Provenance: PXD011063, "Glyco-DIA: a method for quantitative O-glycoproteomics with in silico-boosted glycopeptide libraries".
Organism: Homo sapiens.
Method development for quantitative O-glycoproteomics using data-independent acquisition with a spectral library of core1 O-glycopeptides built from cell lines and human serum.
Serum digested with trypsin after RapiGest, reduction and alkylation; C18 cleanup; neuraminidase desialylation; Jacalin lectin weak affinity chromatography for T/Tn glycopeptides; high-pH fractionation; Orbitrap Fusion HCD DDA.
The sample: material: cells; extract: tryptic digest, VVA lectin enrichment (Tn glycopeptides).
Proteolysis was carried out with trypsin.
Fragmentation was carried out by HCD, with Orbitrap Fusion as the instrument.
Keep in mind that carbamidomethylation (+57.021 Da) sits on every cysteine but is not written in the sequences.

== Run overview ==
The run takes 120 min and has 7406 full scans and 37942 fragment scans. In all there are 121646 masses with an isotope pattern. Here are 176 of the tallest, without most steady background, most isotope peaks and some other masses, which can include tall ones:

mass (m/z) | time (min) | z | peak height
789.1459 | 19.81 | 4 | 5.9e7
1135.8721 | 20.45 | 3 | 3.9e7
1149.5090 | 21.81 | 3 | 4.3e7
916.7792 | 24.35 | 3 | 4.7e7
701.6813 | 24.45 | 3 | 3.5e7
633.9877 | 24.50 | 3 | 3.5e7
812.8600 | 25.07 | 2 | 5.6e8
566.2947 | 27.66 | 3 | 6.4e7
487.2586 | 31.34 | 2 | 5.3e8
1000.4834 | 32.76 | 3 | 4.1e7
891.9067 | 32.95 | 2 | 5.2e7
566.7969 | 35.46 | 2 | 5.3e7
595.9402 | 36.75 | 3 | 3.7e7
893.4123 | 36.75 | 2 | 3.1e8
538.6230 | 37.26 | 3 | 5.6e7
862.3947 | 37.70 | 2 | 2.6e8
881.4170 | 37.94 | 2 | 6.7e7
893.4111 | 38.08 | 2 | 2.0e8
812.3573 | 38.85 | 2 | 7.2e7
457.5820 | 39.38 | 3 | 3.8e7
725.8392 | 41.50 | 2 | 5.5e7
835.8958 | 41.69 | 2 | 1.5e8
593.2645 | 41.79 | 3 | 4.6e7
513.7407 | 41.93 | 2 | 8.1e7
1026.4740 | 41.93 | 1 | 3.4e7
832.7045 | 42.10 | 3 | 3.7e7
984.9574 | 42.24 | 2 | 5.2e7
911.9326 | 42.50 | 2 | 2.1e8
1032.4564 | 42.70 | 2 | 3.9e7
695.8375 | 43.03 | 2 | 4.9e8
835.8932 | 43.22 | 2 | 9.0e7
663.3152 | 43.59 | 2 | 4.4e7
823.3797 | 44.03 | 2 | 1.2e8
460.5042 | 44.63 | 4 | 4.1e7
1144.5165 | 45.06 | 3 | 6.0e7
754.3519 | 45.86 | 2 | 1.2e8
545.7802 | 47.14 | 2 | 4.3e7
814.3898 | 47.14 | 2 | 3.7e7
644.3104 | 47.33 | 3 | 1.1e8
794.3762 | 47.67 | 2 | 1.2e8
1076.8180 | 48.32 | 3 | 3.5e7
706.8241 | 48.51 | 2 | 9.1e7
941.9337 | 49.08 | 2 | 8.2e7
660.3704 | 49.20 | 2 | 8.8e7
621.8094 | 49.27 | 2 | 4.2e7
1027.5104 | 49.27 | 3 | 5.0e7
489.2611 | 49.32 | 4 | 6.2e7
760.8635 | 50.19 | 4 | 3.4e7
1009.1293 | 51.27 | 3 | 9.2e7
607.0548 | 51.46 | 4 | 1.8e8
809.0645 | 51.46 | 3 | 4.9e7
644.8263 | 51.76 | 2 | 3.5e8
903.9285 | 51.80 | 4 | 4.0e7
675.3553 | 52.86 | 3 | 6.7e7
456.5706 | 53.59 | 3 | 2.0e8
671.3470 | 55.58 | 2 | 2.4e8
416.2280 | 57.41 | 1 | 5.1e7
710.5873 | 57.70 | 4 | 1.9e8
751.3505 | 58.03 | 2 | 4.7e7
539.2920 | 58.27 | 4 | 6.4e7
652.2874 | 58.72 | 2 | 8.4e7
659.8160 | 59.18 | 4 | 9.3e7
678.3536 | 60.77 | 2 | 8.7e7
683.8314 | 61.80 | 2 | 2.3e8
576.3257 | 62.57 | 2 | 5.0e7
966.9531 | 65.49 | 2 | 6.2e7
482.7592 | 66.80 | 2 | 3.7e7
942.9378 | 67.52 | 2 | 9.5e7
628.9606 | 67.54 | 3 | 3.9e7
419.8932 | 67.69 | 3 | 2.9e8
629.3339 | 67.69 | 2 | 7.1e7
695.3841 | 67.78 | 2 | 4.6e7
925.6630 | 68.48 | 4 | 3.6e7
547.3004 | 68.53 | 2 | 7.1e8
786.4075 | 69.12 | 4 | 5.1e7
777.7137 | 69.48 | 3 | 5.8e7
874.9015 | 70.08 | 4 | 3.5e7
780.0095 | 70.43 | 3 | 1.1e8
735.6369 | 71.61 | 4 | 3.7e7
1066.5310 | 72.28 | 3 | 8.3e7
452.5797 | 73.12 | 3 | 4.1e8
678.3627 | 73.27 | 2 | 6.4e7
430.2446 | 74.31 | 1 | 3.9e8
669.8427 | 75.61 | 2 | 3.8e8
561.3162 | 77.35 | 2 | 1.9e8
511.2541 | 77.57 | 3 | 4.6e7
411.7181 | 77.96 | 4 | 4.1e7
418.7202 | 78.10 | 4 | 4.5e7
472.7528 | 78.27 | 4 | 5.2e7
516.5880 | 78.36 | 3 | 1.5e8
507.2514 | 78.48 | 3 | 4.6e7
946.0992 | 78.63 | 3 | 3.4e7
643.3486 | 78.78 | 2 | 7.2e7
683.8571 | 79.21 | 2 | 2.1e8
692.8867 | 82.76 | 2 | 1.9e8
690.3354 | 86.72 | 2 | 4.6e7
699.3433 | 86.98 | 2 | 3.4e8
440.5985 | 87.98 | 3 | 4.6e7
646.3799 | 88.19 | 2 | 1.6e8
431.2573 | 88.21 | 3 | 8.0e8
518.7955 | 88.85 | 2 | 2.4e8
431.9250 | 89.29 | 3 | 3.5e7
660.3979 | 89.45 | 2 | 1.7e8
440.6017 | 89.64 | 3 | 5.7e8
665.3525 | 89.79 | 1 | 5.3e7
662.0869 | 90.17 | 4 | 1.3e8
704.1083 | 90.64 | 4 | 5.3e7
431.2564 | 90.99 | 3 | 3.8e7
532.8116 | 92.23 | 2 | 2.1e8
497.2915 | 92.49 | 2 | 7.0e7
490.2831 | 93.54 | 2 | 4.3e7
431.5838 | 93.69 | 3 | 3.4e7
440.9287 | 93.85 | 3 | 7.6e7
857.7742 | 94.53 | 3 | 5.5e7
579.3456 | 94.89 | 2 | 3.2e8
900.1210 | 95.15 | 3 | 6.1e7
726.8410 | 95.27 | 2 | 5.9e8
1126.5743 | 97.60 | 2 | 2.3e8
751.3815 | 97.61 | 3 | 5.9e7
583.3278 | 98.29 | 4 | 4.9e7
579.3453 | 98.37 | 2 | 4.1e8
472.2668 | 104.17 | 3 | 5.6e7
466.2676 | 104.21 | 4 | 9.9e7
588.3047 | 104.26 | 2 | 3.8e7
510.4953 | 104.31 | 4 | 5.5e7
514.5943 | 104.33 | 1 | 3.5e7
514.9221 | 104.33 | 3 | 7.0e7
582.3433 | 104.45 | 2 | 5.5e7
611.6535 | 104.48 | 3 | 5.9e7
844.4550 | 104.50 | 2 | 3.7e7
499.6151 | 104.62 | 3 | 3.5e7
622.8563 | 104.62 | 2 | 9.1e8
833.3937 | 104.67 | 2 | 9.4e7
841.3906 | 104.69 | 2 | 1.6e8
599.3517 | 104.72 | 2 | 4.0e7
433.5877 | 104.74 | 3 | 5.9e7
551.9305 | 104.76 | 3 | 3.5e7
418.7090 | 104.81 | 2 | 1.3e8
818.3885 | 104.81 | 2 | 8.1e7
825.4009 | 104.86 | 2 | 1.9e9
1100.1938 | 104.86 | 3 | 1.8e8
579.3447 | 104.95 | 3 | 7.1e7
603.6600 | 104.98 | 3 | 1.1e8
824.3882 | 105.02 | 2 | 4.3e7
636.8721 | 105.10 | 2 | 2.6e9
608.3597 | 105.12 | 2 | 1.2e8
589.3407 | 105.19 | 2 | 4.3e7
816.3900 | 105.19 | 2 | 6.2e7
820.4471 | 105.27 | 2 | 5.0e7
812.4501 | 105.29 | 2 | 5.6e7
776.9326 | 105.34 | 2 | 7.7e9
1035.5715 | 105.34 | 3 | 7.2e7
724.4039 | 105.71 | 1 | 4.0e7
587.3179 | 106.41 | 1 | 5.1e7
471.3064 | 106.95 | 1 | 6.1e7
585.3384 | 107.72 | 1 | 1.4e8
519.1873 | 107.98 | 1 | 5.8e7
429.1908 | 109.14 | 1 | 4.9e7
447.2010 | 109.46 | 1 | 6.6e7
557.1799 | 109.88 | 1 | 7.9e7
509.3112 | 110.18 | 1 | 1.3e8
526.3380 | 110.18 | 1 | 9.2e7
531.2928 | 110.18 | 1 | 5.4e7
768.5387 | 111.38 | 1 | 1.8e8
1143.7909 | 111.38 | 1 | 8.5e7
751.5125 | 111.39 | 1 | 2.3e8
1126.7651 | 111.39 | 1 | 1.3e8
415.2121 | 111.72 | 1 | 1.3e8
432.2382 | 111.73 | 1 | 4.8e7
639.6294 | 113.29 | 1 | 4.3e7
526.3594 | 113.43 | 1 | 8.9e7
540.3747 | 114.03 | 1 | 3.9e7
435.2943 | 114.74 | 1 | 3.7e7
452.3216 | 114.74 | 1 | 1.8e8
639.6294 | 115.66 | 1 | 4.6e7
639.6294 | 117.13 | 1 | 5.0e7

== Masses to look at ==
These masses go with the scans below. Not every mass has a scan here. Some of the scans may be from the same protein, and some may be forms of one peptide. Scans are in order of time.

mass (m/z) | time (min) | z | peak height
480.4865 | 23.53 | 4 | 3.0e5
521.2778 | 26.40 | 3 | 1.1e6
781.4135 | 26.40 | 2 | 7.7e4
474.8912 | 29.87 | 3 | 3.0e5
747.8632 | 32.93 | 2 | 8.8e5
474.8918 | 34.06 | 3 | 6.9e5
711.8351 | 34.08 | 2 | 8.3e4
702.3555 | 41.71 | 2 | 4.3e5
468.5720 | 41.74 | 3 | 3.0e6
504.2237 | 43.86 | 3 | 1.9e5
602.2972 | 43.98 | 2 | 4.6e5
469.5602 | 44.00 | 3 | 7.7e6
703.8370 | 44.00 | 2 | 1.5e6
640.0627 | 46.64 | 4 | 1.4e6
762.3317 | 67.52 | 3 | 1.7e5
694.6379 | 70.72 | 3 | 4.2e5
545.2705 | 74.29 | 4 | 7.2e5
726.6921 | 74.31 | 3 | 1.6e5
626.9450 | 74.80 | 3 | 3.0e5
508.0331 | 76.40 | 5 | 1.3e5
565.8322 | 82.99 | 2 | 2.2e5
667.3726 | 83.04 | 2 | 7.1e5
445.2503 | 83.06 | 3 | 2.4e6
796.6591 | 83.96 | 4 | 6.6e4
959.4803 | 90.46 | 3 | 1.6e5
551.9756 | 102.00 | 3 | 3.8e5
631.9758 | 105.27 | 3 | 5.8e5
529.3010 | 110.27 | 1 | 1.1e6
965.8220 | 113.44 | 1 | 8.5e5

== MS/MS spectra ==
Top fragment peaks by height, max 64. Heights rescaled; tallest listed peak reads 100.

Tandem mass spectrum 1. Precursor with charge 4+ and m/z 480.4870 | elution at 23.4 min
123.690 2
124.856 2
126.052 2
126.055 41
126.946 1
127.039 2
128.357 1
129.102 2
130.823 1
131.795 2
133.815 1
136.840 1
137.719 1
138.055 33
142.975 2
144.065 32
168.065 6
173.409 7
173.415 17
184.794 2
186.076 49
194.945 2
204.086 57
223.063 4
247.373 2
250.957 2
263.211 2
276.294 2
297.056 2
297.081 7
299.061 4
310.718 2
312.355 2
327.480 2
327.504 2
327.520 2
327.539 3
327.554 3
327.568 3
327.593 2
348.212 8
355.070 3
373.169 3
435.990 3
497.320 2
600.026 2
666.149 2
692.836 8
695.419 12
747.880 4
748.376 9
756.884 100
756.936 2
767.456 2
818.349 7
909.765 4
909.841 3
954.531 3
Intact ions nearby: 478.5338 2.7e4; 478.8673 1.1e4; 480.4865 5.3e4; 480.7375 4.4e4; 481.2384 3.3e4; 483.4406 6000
Interpretation: none found

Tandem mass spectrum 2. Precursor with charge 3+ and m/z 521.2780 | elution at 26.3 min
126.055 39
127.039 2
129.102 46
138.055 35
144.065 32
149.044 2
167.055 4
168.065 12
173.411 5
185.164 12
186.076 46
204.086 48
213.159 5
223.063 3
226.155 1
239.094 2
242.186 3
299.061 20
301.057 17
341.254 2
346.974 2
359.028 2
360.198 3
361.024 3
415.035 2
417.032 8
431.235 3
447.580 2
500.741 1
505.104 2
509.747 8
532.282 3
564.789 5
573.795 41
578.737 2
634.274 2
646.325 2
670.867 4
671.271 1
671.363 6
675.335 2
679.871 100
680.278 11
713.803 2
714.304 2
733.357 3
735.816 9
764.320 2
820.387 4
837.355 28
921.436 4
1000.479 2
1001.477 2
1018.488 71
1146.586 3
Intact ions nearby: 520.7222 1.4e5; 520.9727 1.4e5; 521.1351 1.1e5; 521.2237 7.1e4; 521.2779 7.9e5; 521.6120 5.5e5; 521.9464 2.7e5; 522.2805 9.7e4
Interpretation: VIKPTSSNTAQGR + O-linked sugar of composition HexNAc1 (+203.079 Da) (site open)
Assignment confidence: fairly confident
Protein: Testican-1 (SPOCK1, Q08629)
Peaks accounted for:
oxonium HexNAc fragment 138.055
oxonium HexNAc fragment 144.065
oxonium HexNAc-2H2O 168.065
a2 185.164
oxonium HexNAc-H2O 186.076
oxonium HexNAc 204.086
b2 213.159
internal-KP 226.155
internal-IK 242.186
b3 341.254
y3 360.198
y4 431.235
y10-18(2+) 500.741
y10(2+) 509.747
y5 532.282
y11-18(2+) 564.789
y11(2+) 573.795
y6 646.325
Y0(2+) 679.871
y7 733.357
y8 820.387
y9 921.436
y10-18 1000.479
y10 1018.488
y11 1146.586

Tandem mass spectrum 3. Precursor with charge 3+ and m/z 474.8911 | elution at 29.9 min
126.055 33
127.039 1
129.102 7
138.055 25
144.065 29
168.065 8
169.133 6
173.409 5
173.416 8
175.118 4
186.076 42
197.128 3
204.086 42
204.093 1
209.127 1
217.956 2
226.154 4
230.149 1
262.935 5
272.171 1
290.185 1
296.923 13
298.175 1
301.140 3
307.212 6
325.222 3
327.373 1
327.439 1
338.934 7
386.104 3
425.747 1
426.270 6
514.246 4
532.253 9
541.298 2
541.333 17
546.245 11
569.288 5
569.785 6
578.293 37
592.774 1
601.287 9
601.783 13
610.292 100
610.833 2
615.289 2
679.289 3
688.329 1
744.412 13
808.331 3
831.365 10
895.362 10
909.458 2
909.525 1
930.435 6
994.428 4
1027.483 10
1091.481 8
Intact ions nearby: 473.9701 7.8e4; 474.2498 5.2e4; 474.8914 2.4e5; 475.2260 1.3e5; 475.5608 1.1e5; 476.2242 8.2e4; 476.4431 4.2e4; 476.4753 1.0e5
Interpretation: KPVS[Glycan:O-HexNAc1]EM[Oxidation]PMER
Assignment confidence: fairly confident
Protein: Ephrin-B3 (EFNB3, Q15768)
Peaks accounted for:
oxonium HexNAc fragment 138.055
oxonium HexNAc fragment 144.065
oxonium HexNAc-2H2O 168.065
internal-PV-28 169.133
y1 175.118
oxonium HexNAc-H2O 186.076
internal-PV 197.128
oxonium HexNAc 204.086
b2-17 209.127
b2 226.154
b3-18 307.212
b3 325.222
y4-18 514.246
y4 532.253
b5 541.298
y9(2+) 546.245
Y0(2+) 610.292
y5-64 615.289
y5 679.289
b6 688.329
y6 808.331
y7-64 831.365
y7 895.362
y8-64 930.435
y8 994.428
y9-64 1027.483
y9 1091.481

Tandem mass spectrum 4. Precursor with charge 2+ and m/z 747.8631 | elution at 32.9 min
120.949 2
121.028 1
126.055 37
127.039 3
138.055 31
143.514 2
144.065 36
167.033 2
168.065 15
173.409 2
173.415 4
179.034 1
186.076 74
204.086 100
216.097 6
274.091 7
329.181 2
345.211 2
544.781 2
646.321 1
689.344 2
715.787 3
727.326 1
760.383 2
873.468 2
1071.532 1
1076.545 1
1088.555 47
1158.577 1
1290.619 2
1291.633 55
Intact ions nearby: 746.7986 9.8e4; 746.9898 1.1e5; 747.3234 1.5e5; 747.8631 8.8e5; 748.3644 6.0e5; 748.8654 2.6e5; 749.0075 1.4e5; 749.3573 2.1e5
Interpretation: SQLANTEPTK plus O-linked sugar of composition HexNAc2 (+406.159 Da), site not determined
Assignment confidence: fairly confident
Protein: Hypoxia-inducible lipid droplet-associated protein (HILPDA, Q9Y5L2)
Peaks accounted for:
oxonium HexNAc fragment 138.055
oxonium HexNAc fragment 144.065
oxonium HexNAc-2H2O 168.065
oxonium HexNAc-H2O 186.076
oxonium HexNAc 204.086
b2 216.097
b3 329.181
y3 345.211
Y0(2+) 544.781
Y1(2+) 646.321
y6 689.344
b7-17 727.326
y7 760.383
y8 873.468
Y0 1088.555
Y1 1291.633

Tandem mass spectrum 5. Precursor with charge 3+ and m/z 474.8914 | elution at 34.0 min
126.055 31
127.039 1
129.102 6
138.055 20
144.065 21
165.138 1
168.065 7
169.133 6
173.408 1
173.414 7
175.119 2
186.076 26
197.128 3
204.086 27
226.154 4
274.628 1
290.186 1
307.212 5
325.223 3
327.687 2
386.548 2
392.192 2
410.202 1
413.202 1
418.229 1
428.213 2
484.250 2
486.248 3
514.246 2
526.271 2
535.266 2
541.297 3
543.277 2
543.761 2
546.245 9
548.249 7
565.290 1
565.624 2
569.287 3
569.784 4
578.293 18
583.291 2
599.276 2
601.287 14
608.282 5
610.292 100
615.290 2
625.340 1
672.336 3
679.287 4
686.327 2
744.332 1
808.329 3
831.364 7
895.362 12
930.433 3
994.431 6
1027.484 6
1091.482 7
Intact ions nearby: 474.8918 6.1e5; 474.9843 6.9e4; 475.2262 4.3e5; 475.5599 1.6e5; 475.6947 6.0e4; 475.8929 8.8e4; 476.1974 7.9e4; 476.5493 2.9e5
Interpretation: KPVS[Glycan:O-HexNAc1]EMPM[Oxidation]ER
Assignment confidence: fairly confident
Protein: Ephrin-B3 (EFNB3, Q15768)
Peaks accounted for:
oxonium HexNAc fragment 138.055
oxonium HexNAc fragment 144.065
oxonium HexNAc-2H2O 168.065
internal-PV-28 169.133
y1 175.119
oxonium HexNAc-H2O 186.076
internal-PV 197.128
oxonium HexNAc 204.086
b2 226.154
y4(2+) 274.628
b3-18 307.212
b3 325.223
internal-PVSE 413.202
y4-64 484.250
y9-64(2+) 514.246
b5 541.297
y9(2+) 546.245
y4 548.249
Y0(2+) 610.292
y5-64 615.290
b6 672.336
y5 679.287
y6-64 744.332
y6 808.329
y7-64 831.364
y7 895.362
y8-64 930.433
y8 994.431
y9-64 1027.484
y9 1091.482

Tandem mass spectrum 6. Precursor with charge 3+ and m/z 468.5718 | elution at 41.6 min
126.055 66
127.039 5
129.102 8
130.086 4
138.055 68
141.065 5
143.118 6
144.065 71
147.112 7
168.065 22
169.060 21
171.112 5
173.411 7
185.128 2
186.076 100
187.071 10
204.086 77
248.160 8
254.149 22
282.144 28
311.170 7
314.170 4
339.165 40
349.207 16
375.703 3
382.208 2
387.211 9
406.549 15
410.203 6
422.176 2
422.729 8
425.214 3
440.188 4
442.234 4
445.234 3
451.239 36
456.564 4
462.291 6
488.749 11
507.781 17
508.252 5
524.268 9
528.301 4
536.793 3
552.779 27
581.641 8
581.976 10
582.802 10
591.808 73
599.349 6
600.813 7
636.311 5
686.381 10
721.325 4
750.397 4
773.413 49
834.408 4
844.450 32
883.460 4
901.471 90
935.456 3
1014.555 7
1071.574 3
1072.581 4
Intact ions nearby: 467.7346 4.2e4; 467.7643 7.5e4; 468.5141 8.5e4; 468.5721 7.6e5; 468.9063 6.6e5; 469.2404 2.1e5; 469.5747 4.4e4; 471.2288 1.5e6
Interpretation: EGLGASSHITTK, carrying O-linked sugar of composition HexNAc1 (+203.079 Da) at an undetermined site
Assignment confidence: fairly confident
Protein: GDNF family receptor alpha-1 (GFRA1, P56159)
Peaks accounted for:
y1-18 129.102
y1-17 130.086
oxonium HexNAc fragment 138.055
internal-GL-28 143.118
oxonium HexNAc fragment 144.065
y1 147.112
oxonium HexNAc-2H2O 168.065
b2-18 169.060
internal-GL 171.112
oxonium HexNAc-H2O 186.076
b2 187.071
oxonium HexNAc 204.086
y2 248.160
b3-18 282.144
b4-18 339.165
y3 349.207
y7(2+) 387.211
b5-18 410.203
y8(2+) 422.729
internal-SSHI 425.214
y9-18(2+) 442.234
y9(2+) 451.239
y4 462.291
y10(2+) 507.781
y5 599.349
Y0(2+) 600.813
y6 686.381
b8-18 721.325
y7 773.413
b9-18 834.408
y8 844.450
y9-18 883.460
y9 901.471
b10-18 935.456
y10 1014.555
y11 1071.574
y11 13C 1072.581

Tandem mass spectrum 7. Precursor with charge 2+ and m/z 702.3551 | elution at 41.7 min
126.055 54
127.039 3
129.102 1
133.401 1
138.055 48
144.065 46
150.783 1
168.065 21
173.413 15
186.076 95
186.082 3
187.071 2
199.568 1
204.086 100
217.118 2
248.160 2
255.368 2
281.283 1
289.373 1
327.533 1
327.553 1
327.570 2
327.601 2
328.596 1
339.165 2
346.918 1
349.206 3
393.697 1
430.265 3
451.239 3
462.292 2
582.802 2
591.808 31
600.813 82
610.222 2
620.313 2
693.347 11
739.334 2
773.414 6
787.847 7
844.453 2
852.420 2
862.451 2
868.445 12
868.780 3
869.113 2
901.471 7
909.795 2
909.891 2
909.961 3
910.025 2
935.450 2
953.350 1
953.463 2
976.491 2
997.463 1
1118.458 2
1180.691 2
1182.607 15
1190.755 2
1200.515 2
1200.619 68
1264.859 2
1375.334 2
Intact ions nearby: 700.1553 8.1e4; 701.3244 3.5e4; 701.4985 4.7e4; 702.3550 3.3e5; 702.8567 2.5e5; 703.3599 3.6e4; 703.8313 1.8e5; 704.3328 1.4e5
Interpretation: EGLGASSHITTK, carrying O-linked sugar of composition HexNAc1 (+203.079 Da) at an undetermined site
Assignment confidence: fairly confident
Protein: GDNF family receptor alpha-1 (GFRA1, P56159)
Peaks accounted for:
y1-18 129.102
oxonium HexNAc fragment 138.055
oxonium HexNAc fragment 144.065
oxonium HexNAc-2H2O 168.065
oxonium HexNAc-H2O 186.076
b2 187.071
oxonium HexNAc 204.086
y2 248.160
b4-18 339.165
y3 349.206
y9(2+) 451.239
y4 462.292
Y0(2+) 600.813
b8 739.334
y7 773.414
y8 844.453
b9 852.420
y9 901.471
b10-18 935.450
b10 953.463
Y0 1200.619

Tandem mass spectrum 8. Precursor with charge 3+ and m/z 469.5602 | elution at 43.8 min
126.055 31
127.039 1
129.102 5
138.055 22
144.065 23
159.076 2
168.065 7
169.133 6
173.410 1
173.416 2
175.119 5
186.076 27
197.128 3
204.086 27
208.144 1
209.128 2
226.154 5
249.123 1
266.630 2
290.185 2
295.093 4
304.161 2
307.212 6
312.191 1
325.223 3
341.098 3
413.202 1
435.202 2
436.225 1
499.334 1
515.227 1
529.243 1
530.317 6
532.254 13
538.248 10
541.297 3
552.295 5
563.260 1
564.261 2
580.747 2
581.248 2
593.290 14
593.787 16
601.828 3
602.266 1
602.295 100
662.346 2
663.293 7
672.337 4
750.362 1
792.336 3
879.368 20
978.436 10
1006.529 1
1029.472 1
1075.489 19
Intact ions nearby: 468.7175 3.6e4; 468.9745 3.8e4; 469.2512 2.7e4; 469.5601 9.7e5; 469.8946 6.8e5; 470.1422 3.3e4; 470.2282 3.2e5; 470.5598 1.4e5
Interpretation: KPVS[Glycan:O-HexNAc1]EMPMER
Assignment confidence: fairly confident
Protein: Ephrin-B3 (EFNB3, Q15768)
Peaks accounted for:
oxonium HexNAc fragment 138.055
oxonium HexNAc fragment 144.065
oxonium HexNAc-2H2O 168.065
internal-PV-28 169.133
y1 175.119
oxonium HexNAc-H2O 186.076
internal-PV 197.128
oxonium HexNAc 204.086
b2-18 208.144
b2-17 209.128
b2 226.154
y4(2+) 266.630
y2 304.161
b3-18 307.212
b3 325.223
internal-PVSE 413.202
y3 435.202
y4-17 515.227
y9-18(2+) 529.243
y4 532.254
y9(2+) 538.248
b5 541.297
Y0(2+) 602.295
y5 663.293
b6 672.337
y6 792.336
y7 879.368
y8 978.436
b9 1029.472
y9 1075.489

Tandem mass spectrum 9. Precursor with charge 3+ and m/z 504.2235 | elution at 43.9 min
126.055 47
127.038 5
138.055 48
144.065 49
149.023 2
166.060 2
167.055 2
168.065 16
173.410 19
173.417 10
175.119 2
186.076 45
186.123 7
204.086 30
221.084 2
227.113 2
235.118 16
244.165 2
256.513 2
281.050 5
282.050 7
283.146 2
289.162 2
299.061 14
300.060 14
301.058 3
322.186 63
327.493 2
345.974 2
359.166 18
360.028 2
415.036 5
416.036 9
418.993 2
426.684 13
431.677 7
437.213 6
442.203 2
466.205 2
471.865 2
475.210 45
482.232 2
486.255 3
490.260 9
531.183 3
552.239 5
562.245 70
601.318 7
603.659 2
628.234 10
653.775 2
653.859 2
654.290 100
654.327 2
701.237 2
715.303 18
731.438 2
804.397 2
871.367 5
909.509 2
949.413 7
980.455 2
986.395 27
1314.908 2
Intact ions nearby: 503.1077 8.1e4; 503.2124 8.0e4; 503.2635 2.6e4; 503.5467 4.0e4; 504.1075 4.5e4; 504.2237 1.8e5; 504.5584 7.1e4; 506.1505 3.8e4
Interpretation: S[Glycan:O-HexNAc1]RDPHYDDFR
Assignment confidence: fairly confident
Protein: Lipolysis-stimulated lipoprotein receptor (LSR, Q86X29)
Peaks accounted for:
oxonium HexNAc fragment 138.055
oxonium HexNAc fragment 144.065
oxonium HexNAc-2H2O 168.065
y1 175.119
oxonium HexNAc-H2O 186.076
oxonium HexNAc 204.086
b2-17 227.113
internal-PH 235.118
y2 322.186
b3 359.166
y6(2+) 426.684
y3 437.213
y7-18(2+) 466.205
y7(2+) 475.210
internal-HYDD 531.183
y4 552.239
internal-PHYDD 628.234
Y0(2+) 654.290
y5 715.303
b7 871.367
y7 949.413
b8 986.395

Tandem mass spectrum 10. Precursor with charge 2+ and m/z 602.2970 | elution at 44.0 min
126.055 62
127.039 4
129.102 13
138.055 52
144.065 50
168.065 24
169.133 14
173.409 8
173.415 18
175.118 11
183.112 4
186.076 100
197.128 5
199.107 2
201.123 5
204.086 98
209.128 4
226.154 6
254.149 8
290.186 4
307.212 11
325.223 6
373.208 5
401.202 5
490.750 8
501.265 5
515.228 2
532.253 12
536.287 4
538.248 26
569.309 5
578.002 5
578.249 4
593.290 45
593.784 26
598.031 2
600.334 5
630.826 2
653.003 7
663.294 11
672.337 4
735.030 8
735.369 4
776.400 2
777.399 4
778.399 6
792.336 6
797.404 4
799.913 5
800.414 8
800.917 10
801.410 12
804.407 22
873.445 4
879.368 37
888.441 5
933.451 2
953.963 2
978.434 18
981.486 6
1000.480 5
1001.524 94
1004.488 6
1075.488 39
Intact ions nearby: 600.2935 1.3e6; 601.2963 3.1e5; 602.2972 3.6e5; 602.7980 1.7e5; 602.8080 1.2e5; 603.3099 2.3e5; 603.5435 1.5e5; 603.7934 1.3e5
Interpretation: KPVSEMPMER
Assignment confidence: confident
Protein: Ephrin-B3 (EFNB3, Q15768)
Peaks accounted for:
y1 175.118
b2-17 209.128
b2 226.154
b3-18 307.212
b3 325.223
y4-17 515.228
y4 532.253
y9(2+) 538.248
prec-18(2+) 593.290
prec-17(2+) 593.784
y5 663.294
b6 672.337
y6 792.336
y7 879.368
y8 978.434
y9 1075.488

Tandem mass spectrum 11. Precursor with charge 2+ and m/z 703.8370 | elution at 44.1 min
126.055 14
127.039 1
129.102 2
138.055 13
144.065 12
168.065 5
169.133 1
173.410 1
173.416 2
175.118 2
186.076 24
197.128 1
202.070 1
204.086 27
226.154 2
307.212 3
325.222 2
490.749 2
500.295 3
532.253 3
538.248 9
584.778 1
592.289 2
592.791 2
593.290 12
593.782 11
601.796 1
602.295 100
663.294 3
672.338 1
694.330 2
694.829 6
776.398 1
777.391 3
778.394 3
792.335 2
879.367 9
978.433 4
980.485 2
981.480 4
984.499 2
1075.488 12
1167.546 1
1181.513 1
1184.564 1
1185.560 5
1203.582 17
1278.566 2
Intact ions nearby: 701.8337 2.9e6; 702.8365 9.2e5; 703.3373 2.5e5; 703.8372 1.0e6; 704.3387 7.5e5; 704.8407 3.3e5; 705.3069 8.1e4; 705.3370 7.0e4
Interpretation: KPVS[Glycan:O-HexNAc1]EMPMER
Assignment confidence: fairly confident
Protein: Ephrin-B3 (EFNB3, Q15768)
Peaks accounted for:
oxonium HexNAc fragment 138.055
oxonium HexNAc fragment 144.065
oxonium HexNAc-2H2O 168.065
internal-PV-28 169.133
y1 175.118
oxonium HexNAc-H2O 186.076
internal-PV 197.128
oxonium HexNAc 204.086
b2 226.154
b3-18 307.212
b3 325.222
y4 532.253
y9(2+) 538.248
Y0(2+) 602.295
y5 663.294
b6 672.338
y6 792.335
y7 879.367
y8 978.433
y9 1075.488
Y0 1203.582

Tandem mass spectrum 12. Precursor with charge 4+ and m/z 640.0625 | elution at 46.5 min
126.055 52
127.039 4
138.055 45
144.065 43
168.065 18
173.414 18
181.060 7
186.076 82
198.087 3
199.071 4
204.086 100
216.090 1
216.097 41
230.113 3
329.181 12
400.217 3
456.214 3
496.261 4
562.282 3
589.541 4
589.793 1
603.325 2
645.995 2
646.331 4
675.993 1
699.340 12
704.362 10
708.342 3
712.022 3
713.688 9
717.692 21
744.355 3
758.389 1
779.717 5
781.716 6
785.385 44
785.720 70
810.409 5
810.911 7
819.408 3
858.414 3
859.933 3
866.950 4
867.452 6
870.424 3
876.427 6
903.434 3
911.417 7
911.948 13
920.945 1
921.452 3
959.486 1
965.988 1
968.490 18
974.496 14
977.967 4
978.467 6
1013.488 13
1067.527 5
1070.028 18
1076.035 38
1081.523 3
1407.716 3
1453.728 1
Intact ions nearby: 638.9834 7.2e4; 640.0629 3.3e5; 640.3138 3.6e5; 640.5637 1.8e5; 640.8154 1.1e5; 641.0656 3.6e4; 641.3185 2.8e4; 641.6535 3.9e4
Interpretation: no peptide assigned

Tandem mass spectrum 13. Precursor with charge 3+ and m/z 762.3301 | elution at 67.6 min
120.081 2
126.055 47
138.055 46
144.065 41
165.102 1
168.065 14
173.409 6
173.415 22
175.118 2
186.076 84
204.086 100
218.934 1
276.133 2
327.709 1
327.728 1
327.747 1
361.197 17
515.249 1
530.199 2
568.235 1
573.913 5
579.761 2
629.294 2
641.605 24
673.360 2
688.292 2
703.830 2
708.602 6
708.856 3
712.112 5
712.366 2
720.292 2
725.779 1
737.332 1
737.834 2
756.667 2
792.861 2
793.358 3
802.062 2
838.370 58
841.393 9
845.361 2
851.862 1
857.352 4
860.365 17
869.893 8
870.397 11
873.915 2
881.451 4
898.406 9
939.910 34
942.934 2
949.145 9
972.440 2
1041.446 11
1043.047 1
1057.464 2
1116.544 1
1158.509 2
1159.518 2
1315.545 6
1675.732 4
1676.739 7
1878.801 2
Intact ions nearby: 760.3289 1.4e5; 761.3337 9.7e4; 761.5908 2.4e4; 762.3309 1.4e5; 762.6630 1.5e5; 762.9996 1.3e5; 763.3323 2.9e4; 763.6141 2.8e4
Interpretation: AMSEVTSLHEDDWR with O-linked sugar of composition HexNAc3 (+609.238 Da); the site is not settled
Assignment confidence: fairly confident
Protein: Lipolysis-stimulated lipoprotein receptor (LSR, Q86X29)
Peaks accounted for:
oxonium HexNAc fragment 138.055
oxonium HexNAc fragment 144.065
oxonium HexNAc-2H2O 168.065
y1 175.118
oxonium HexNAc-H2O 186.076
oxonium HexNAc 204.086
y2 361.197
y9(2+) 579.761
y10(2+) 629.294
b7-18 688.292
y5 720.292
y12(2+) 737.332
y12(2+) 13C 737.834
Y0(2+) 838.370
y6 857.352
Y1(2+) 939.910
y8 1057.464
y9 1158.509
y9 13C 1159.518
b12 1315.545
Y0 1675.732
Y0 13C 1676.739
Y1 1878.801

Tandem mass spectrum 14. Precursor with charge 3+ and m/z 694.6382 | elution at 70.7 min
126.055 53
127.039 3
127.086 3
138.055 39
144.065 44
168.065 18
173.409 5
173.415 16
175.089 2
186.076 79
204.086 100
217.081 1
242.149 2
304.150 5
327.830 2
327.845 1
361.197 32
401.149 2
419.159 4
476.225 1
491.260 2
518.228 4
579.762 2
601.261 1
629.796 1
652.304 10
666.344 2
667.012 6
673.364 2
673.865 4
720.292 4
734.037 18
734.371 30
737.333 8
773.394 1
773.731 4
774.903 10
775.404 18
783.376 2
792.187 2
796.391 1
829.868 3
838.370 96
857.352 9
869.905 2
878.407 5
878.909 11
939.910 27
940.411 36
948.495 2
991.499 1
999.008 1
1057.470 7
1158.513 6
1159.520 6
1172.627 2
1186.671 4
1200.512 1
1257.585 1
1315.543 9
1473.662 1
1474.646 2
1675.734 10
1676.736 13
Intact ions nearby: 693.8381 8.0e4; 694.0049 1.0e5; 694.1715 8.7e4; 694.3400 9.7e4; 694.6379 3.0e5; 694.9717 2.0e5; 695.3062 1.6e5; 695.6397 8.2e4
Interpretation: AMSEVTSLHEDDWR + O-linked sugar of composition HexNAc2 (+406.159 Da) (site open)
Assignment confidence: fairly confident
Protein: Lipolysis-stimulated lipoprotein receptor (LSR, Q86X29)
Peaks accounted for:
oxonium HexNAc fragment 138.055
oxonium HexNAc fragment 144.065
oxonium HexNAc-2H2O 168.065
a2 175.089
oxonium HexNAc-H2O 186.076
oxonium HexNAc 204.086
internal-SE 217.081
y2 361.197
b4-18 401.149
b4 419.159
y3 476.225
b5 518.228
y9(2+) 579.762
b6-18 601.261
y5 720.292
y12(2+) 737.333
Y0(2+) 838.370
y6 857.352
Y1(2+) 939.910
Y1(2+) 13C 940.411
y8 1057.470
y9 1158.513
y9 13C 1159.520
b11 1200.512
y10 1257.585
b12 1315.543
y12 1473.662
Y0 1675.734
Y0 13C 1676.736

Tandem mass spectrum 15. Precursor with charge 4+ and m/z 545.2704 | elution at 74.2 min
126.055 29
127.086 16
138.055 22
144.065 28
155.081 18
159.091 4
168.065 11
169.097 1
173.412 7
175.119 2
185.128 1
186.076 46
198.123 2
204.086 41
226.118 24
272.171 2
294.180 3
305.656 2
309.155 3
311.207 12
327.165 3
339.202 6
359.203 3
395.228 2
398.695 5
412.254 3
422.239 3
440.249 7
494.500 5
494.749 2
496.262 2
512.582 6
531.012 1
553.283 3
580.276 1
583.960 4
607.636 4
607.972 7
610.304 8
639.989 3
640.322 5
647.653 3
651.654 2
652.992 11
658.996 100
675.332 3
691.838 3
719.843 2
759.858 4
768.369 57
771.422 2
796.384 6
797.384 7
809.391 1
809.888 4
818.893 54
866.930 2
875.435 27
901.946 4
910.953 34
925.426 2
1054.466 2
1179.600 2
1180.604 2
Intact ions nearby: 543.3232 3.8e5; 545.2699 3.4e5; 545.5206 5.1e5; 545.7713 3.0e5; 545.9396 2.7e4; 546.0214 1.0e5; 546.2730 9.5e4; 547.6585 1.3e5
Interpretation: GPALTPIRDEEWGGHSPR and O-linked sugar of composition HexNAc1 (+203.079 Da), position not fixed by the fragments
Assignment confidence: fairly confident
Protein: Lipolysis-stimulated lipoprotein receptor (LSR, Q86X29)
Peaks accounted for:
a2 127.086
oxonium HexNAc fragment 138.055
oxonium HexNAc fragment 144.065
b2 155.081
immonium W 159.091
oxonium HexNAc-2H2O 168.065
internal-PA 169.097
y1 175.119
internal-AL 185.128
oxonium HexNAc-H2O 186.076
a3 198.123
oxonium HexNAc 204.086
b3 226.118
y2 272.171
y6(2+) 305.656
a4 311.207
b4 339.202
y3 359.203
y7(2+) 398.695
a5 412.254
b5-18 422.239
b5 440.249
Y0(4+) 494.500
Y0(4+) 13C 494.749
y4 496.262
y13(3+) 512.582
y5 553.283
y15(3+) 583.960
y16(3+) 607.636
y16(3+) 13C 607.972
y6 610.304
y17(3+) 639.989
y17(3+) 13C 640.322
Y0(3+) 658.996
y12(2+) 719.843
y13-17(2+) 759.858
y13(2+) 768.369
y7 796.384
y14-18(2+) 809.888
y14(2+) 818.893
y15(2+) 875.435
y16-18(2+) 901.946
y16(2+) 910.953
y8 925.426
y9 1054.466
b11 1179.600
b11 13C 1180.604

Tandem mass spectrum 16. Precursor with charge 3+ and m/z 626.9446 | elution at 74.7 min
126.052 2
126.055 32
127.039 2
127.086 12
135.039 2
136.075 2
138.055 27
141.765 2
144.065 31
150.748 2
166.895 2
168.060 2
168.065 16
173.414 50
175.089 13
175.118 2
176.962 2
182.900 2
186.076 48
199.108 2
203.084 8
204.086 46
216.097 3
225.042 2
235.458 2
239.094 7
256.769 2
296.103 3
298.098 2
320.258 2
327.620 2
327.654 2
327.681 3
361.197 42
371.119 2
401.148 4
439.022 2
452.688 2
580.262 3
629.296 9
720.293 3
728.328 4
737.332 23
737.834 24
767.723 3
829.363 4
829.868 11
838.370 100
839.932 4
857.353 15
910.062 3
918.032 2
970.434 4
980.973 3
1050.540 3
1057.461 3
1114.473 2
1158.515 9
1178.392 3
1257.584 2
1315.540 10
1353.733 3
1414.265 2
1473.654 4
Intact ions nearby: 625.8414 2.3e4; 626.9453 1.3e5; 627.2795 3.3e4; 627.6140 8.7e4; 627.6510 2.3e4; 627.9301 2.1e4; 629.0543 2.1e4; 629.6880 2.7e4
Interpretation: AMSEVTSLHEDDWR and O-linked sugar of composition HexNAc1 (+203.079 Da), position not fixed by the fragments
Assignment confidence: fairly confident
Protein: Lipolysis-stimulated lipoprotein receptor (LSR, Q86X29)
Peaks accounted for:
oxonium HexNAc fragment 138.055
oxonium HexNAc fragment 144.065
oxonium HexNAc-2H2O 168.065
a2 175.089
y1 175.118
oxonium HexNAc-H2O 186.076
b2 203.084
oxonium HexNAc 204.086
y2 361.197
b4-18 401.148
y10(2+) 629.296
y5 720.293
y12-18(2+) 728.328
y12(2+) 737.332
y12(2+) 13C 737.834
Y0(2+) 838.370
y6 857.353
y7 970.434
y8 1057.461
y9 1158.515
y10 1257.584
b12 1315.540
y12 1473.654

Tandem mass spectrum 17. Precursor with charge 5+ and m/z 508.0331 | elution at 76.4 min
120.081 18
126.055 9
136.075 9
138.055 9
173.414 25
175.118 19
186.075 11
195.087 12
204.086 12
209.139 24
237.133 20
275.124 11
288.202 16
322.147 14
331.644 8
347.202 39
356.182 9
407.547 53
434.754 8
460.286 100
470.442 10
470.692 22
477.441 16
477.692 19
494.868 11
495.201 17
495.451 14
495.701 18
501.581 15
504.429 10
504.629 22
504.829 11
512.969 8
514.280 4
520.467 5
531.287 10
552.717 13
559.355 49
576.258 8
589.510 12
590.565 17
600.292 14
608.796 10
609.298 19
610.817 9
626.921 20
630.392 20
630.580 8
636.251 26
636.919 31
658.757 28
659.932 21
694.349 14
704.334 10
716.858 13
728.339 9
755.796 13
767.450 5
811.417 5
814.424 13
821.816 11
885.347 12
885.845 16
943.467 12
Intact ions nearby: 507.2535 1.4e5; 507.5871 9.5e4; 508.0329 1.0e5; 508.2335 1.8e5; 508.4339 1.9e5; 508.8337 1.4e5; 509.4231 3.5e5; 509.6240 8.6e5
Interpretation: HVHCHLCCPDGHMQHAVLTAR
Assignment confidence: confident
Protein: Ribosome assembly protein METTL17, mitochondrial (METTL17, Q9H7H0)
Peaks accounted for:
y1 175.118
internal-GH 195.087
a2 209.139
b2 237.133
y3 347.202
b3-18 356.182
y11(3+) 407.547
y4 460.286
prec-18(5+) 504.429
prec-17(5+) 504.629
prec-17(5+) 13C 504.829
b8(2+) 552.717
y5 559.355
b14(3+) 590.565
y11(2+) 610.817
y6 630.392
b15(3+) 636.251
b10(2+) 658.757
b16(3+) 659.932
y13(2+) 716.858
b12(2+) 755.796
y7 767.450
b14(2+) 885.347
b14(2+) 13C 885.845

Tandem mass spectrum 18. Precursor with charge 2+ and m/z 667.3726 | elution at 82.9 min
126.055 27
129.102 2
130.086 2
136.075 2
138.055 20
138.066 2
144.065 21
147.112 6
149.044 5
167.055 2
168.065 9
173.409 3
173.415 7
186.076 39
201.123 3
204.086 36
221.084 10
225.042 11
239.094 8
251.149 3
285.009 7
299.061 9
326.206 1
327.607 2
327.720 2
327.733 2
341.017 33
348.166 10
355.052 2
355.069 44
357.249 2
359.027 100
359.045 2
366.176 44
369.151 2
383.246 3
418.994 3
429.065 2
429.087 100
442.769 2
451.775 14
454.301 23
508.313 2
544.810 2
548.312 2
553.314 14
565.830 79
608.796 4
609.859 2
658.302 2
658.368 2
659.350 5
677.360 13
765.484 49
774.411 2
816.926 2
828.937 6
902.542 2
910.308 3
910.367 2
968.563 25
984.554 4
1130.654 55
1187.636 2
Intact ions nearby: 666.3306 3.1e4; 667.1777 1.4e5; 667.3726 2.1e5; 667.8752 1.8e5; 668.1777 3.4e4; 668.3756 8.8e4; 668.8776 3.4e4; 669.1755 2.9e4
Interpretation: DLHPT[Glycan:O-HexNAc1]LPPLK
Assignment confidence: fairly confident
Protein: Bone morphogenetic protein receptor type-1B (BMPR1B, O00238)
Peaks accounted for:
y1-18 129.102
y1-17 130.086
oxonium HexNAc fragment 138.055
oxonium HexNAc fragment 144.065
y1 147.112
oxonium HexNAc-2H2O 168.065
oxonium HexNAc-H2O 186.076
a2 201.123
oxonium HexNAc 204.086
internal-LH 251.149
y6-17(2+) 326.206
b3-18 348.166
y3 357.249
b3 366.176
y7(2+) 383.246
y8-18(2+) 442.769
y8(2+) 451.775
y4 454.301
y9(2+) 508.313
Y0(2+) 565.830
b6-18 659.350
b6 677.360
y7 765.484
b7 774.411
y8 902.542
b9 984.554
Y0 1130.654

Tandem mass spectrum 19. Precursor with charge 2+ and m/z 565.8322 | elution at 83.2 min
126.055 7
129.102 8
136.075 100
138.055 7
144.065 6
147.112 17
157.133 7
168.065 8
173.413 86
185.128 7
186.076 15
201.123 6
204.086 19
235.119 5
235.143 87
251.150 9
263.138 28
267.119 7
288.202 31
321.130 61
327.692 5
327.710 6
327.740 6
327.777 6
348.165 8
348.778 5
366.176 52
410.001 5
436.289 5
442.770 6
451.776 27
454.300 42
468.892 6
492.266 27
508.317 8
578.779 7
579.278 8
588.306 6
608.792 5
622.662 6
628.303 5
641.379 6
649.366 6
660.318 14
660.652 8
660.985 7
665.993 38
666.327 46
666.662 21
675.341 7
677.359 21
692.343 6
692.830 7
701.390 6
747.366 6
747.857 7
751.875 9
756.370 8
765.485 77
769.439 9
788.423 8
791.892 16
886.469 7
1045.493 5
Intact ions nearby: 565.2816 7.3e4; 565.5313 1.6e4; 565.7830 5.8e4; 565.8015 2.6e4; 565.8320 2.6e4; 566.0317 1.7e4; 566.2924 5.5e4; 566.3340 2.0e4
Interpretation: DLHPTLPPLK
Assignment confidence: confident
Protein: Bone morphogenetic protein receptor type-1B (BMPR1B, O00238)
Peaks accounted for:
y1-18 129.102
y1 147.112
a2 201.123
b3-18 348.165
b3 366.176
y4-18 436.289
y8-18(2+) 442.770
y8(2+) 451.776
y4 454.300
y9(2+) 508.317
a6 649.366
b6 677.359
y7 765.485

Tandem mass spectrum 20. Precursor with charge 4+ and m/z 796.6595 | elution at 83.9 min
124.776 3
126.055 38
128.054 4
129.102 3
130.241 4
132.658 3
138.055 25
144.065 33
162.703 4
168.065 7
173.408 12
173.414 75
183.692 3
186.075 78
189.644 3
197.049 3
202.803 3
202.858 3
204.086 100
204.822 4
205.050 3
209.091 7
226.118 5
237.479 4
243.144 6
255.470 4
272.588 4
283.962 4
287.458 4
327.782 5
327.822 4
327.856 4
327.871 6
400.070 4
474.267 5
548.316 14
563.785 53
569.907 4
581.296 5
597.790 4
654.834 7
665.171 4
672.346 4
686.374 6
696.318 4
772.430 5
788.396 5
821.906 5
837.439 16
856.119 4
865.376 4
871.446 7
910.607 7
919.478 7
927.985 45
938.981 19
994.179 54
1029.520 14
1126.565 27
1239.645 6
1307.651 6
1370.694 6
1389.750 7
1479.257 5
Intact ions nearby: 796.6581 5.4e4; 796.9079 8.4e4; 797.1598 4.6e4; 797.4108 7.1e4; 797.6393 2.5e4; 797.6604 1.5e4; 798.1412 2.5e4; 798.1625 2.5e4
Interpretation: no reliable match

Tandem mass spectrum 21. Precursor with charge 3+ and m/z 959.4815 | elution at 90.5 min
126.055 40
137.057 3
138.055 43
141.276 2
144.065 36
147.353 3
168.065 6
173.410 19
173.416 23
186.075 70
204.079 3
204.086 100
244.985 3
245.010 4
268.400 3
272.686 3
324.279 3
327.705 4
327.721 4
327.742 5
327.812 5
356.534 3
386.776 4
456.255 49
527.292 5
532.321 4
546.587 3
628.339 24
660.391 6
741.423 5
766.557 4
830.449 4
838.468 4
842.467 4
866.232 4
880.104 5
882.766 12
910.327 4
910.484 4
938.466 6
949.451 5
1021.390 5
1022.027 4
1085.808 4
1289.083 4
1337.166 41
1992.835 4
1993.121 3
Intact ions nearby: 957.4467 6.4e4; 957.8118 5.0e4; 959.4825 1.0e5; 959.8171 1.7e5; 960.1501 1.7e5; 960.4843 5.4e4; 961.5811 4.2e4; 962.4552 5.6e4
Interpretation: no reliable match

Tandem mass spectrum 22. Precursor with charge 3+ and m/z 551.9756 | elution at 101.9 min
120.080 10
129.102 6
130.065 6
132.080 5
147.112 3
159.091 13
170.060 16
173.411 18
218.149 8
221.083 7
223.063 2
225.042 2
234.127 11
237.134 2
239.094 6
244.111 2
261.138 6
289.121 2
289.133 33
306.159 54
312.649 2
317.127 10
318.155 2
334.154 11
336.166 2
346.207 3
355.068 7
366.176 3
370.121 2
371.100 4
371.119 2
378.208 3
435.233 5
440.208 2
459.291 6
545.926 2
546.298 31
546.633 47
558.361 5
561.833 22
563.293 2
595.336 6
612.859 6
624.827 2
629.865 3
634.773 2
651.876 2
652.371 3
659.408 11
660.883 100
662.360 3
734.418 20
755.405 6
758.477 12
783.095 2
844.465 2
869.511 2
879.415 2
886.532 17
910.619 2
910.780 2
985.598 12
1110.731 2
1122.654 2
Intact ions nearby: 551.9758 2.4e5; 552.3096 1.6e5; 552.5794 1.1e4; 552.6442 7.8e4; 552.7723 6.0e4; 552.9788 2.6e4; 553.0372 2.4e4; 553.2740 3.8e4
Interpretation: WFPTHVQVTVLQAK
Assignment confidence: confident
Protein: Rab11 family-interacting protein 2 (RAB11FIP2, Q7L804)
Peaks accounted for:
immonium F 120.080
y1-18 129.102
y1 147.112
immonium W 159.091
y2 218.149
internal-HV 237.134
a2 306.159
internal-PTH-18 318.155
b2 334.154
internal-PTH 336.166
y3 346.207
internal-PTHV 435.233
b7-17(2+) 440.208
y4 459.291
prec-17(3+) 546.298
prec-17(3+) 13C 546.633
y5 558.361
y10(2+) 561.833
internal-PTHVQ 563.293
y12-18(2+) 651.876
y12-17(2+) 652.371
y6 659.408
y12(2+) 660.883
internal-PTHVQV 662.360
y13(2+) 734.418
y7 758.477
y8-17 869.511
b7-17 879.415
y8 886.532
y9 985.598
y10 1122.654

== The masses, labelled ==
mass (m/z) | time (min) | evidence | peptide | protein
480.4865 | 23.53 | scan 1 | unknown | -
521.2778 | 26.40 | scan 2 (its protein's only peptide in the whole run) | VIKPTSSNTAQGR + O-linked sugar of composition HexNAc1 (+203.079 Da) (site open) | SPOCK1 (rests on one peptide)
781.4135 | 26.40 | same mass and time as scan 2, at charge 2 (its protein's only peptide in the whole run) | VIKPTSSNTAQGR plus O-linked sugar of composition HexNAc1 (+203.079 Da), site not determined | SPOCK1 (rests on one peptide)
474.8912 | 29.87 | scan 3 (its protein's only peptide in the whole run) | KPVS[Glycan:O-HexNAc1]EM[Oxidation]PMER | EFNB3 (rests on one peptide)
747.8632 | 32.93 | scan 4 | SQLANTEPTK, carrying O-linked sugar of composition HexNAc2 (+406.159 Da) at an undetermined site | HILPDA
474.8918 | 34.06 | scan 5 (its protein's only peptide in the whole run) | KPVS[Glycan:O-HexNAc1]EMPM[Oxidation]ER | EFNB3 (rests on one peptide)
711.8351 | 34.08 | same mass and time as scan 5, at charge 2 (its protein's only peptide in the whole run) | KPVS[Glycan:O-HexNAc1]EMPM[Oxidation]ER | EFNB3 (rests on one peptide)
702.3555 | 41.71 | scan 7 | EGLGASSHITTK and O-linked sugar of composition HexNAc1 (+203.079 Da), position not fixed by the fragments | GFRA1
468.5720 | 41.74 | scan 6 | EGLGASSHITTK, carrying O-linked sugar of composition HexNAc1 (+203.079 Da) at an undetermined site | GFRA1
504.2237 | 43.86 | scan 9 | S[Glycan:O-HexNAc1]RDPHYDDFR | LSR
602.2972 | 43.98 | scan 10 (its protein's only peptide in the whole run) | KPVSEMPMER | EFNB3 (rests on one peptide)
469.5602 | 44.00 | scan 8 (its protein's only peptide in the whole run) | KPVS[Glycan:O-HexNAc1]EMPMER | EFNB3 (rests on one peptide)
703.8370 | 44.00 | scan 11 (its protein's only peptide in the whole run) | KPVS[Glycan:O-HexNAc1]EMPMER | EFNB3 (rests on one peptide)
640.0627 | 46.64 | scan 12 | unknown | -
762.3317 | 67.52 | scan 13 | AMSEVTSLHEDDWR with O-linked sugar of composition HexNAc3 (+609.238 Da) (unlocalised) | LSR
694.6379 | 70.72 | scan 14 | AMSEVTSLHEDDWR + O-linked sugar of composition HexNAc2 (+406.159 Da) (site open) | LSR
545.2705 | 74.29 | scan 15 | GPALTPIRDEEWGGHSPR and O-linked sugar of composition HexNAc1 (+203.079 Da), position not fixed by the fragments | LSR
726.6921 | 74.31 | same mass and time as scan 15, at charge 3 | GPALTPIRDEEWGGHSPR with O-linked sugar of composition HexNAc1 (+203.079 Da); the site is not settled | LSR
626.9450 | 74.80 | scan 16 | AMSEVTSLHEDDWR with O-linked sugar of composition HexNAc1 (+203.079 Da); the site is not settled | LSR
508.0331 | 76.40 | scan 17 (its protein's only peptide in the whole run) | HVHCHLCCPDGHMQHAVLTAR | METTL17 (rests on one peptide)
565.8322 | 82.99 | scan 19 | DLHPTLPPLK | BMPR1B
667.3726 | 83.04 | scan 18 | DLHPT[Glycan:O-HexNAc1]LPPLK | BMPR1B
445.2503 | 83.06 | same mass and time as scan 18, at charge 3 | DLHPT[Glycan:O-HexNAc1]LPPLK | BMPR1B
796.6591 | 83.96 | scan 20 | unknown | -
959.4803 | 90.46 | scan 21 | unknown | -
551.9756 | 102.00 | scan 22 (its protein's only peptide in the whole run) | WFPTHVQVTVLQAK | RAB11FIP2 (rests on one peptide)
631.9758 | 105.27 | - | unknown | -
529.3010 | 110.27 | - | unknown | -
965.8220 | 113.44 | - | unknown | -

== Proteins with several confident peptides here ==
- Scans 9, 13, 14, 15 and 16: 3 peptides of Lipolysis-stimulated lipoprotein receptor (LSR, Q86X29). These scans cover residues 430-443, 449-466 and 546-555 of its 649 residues.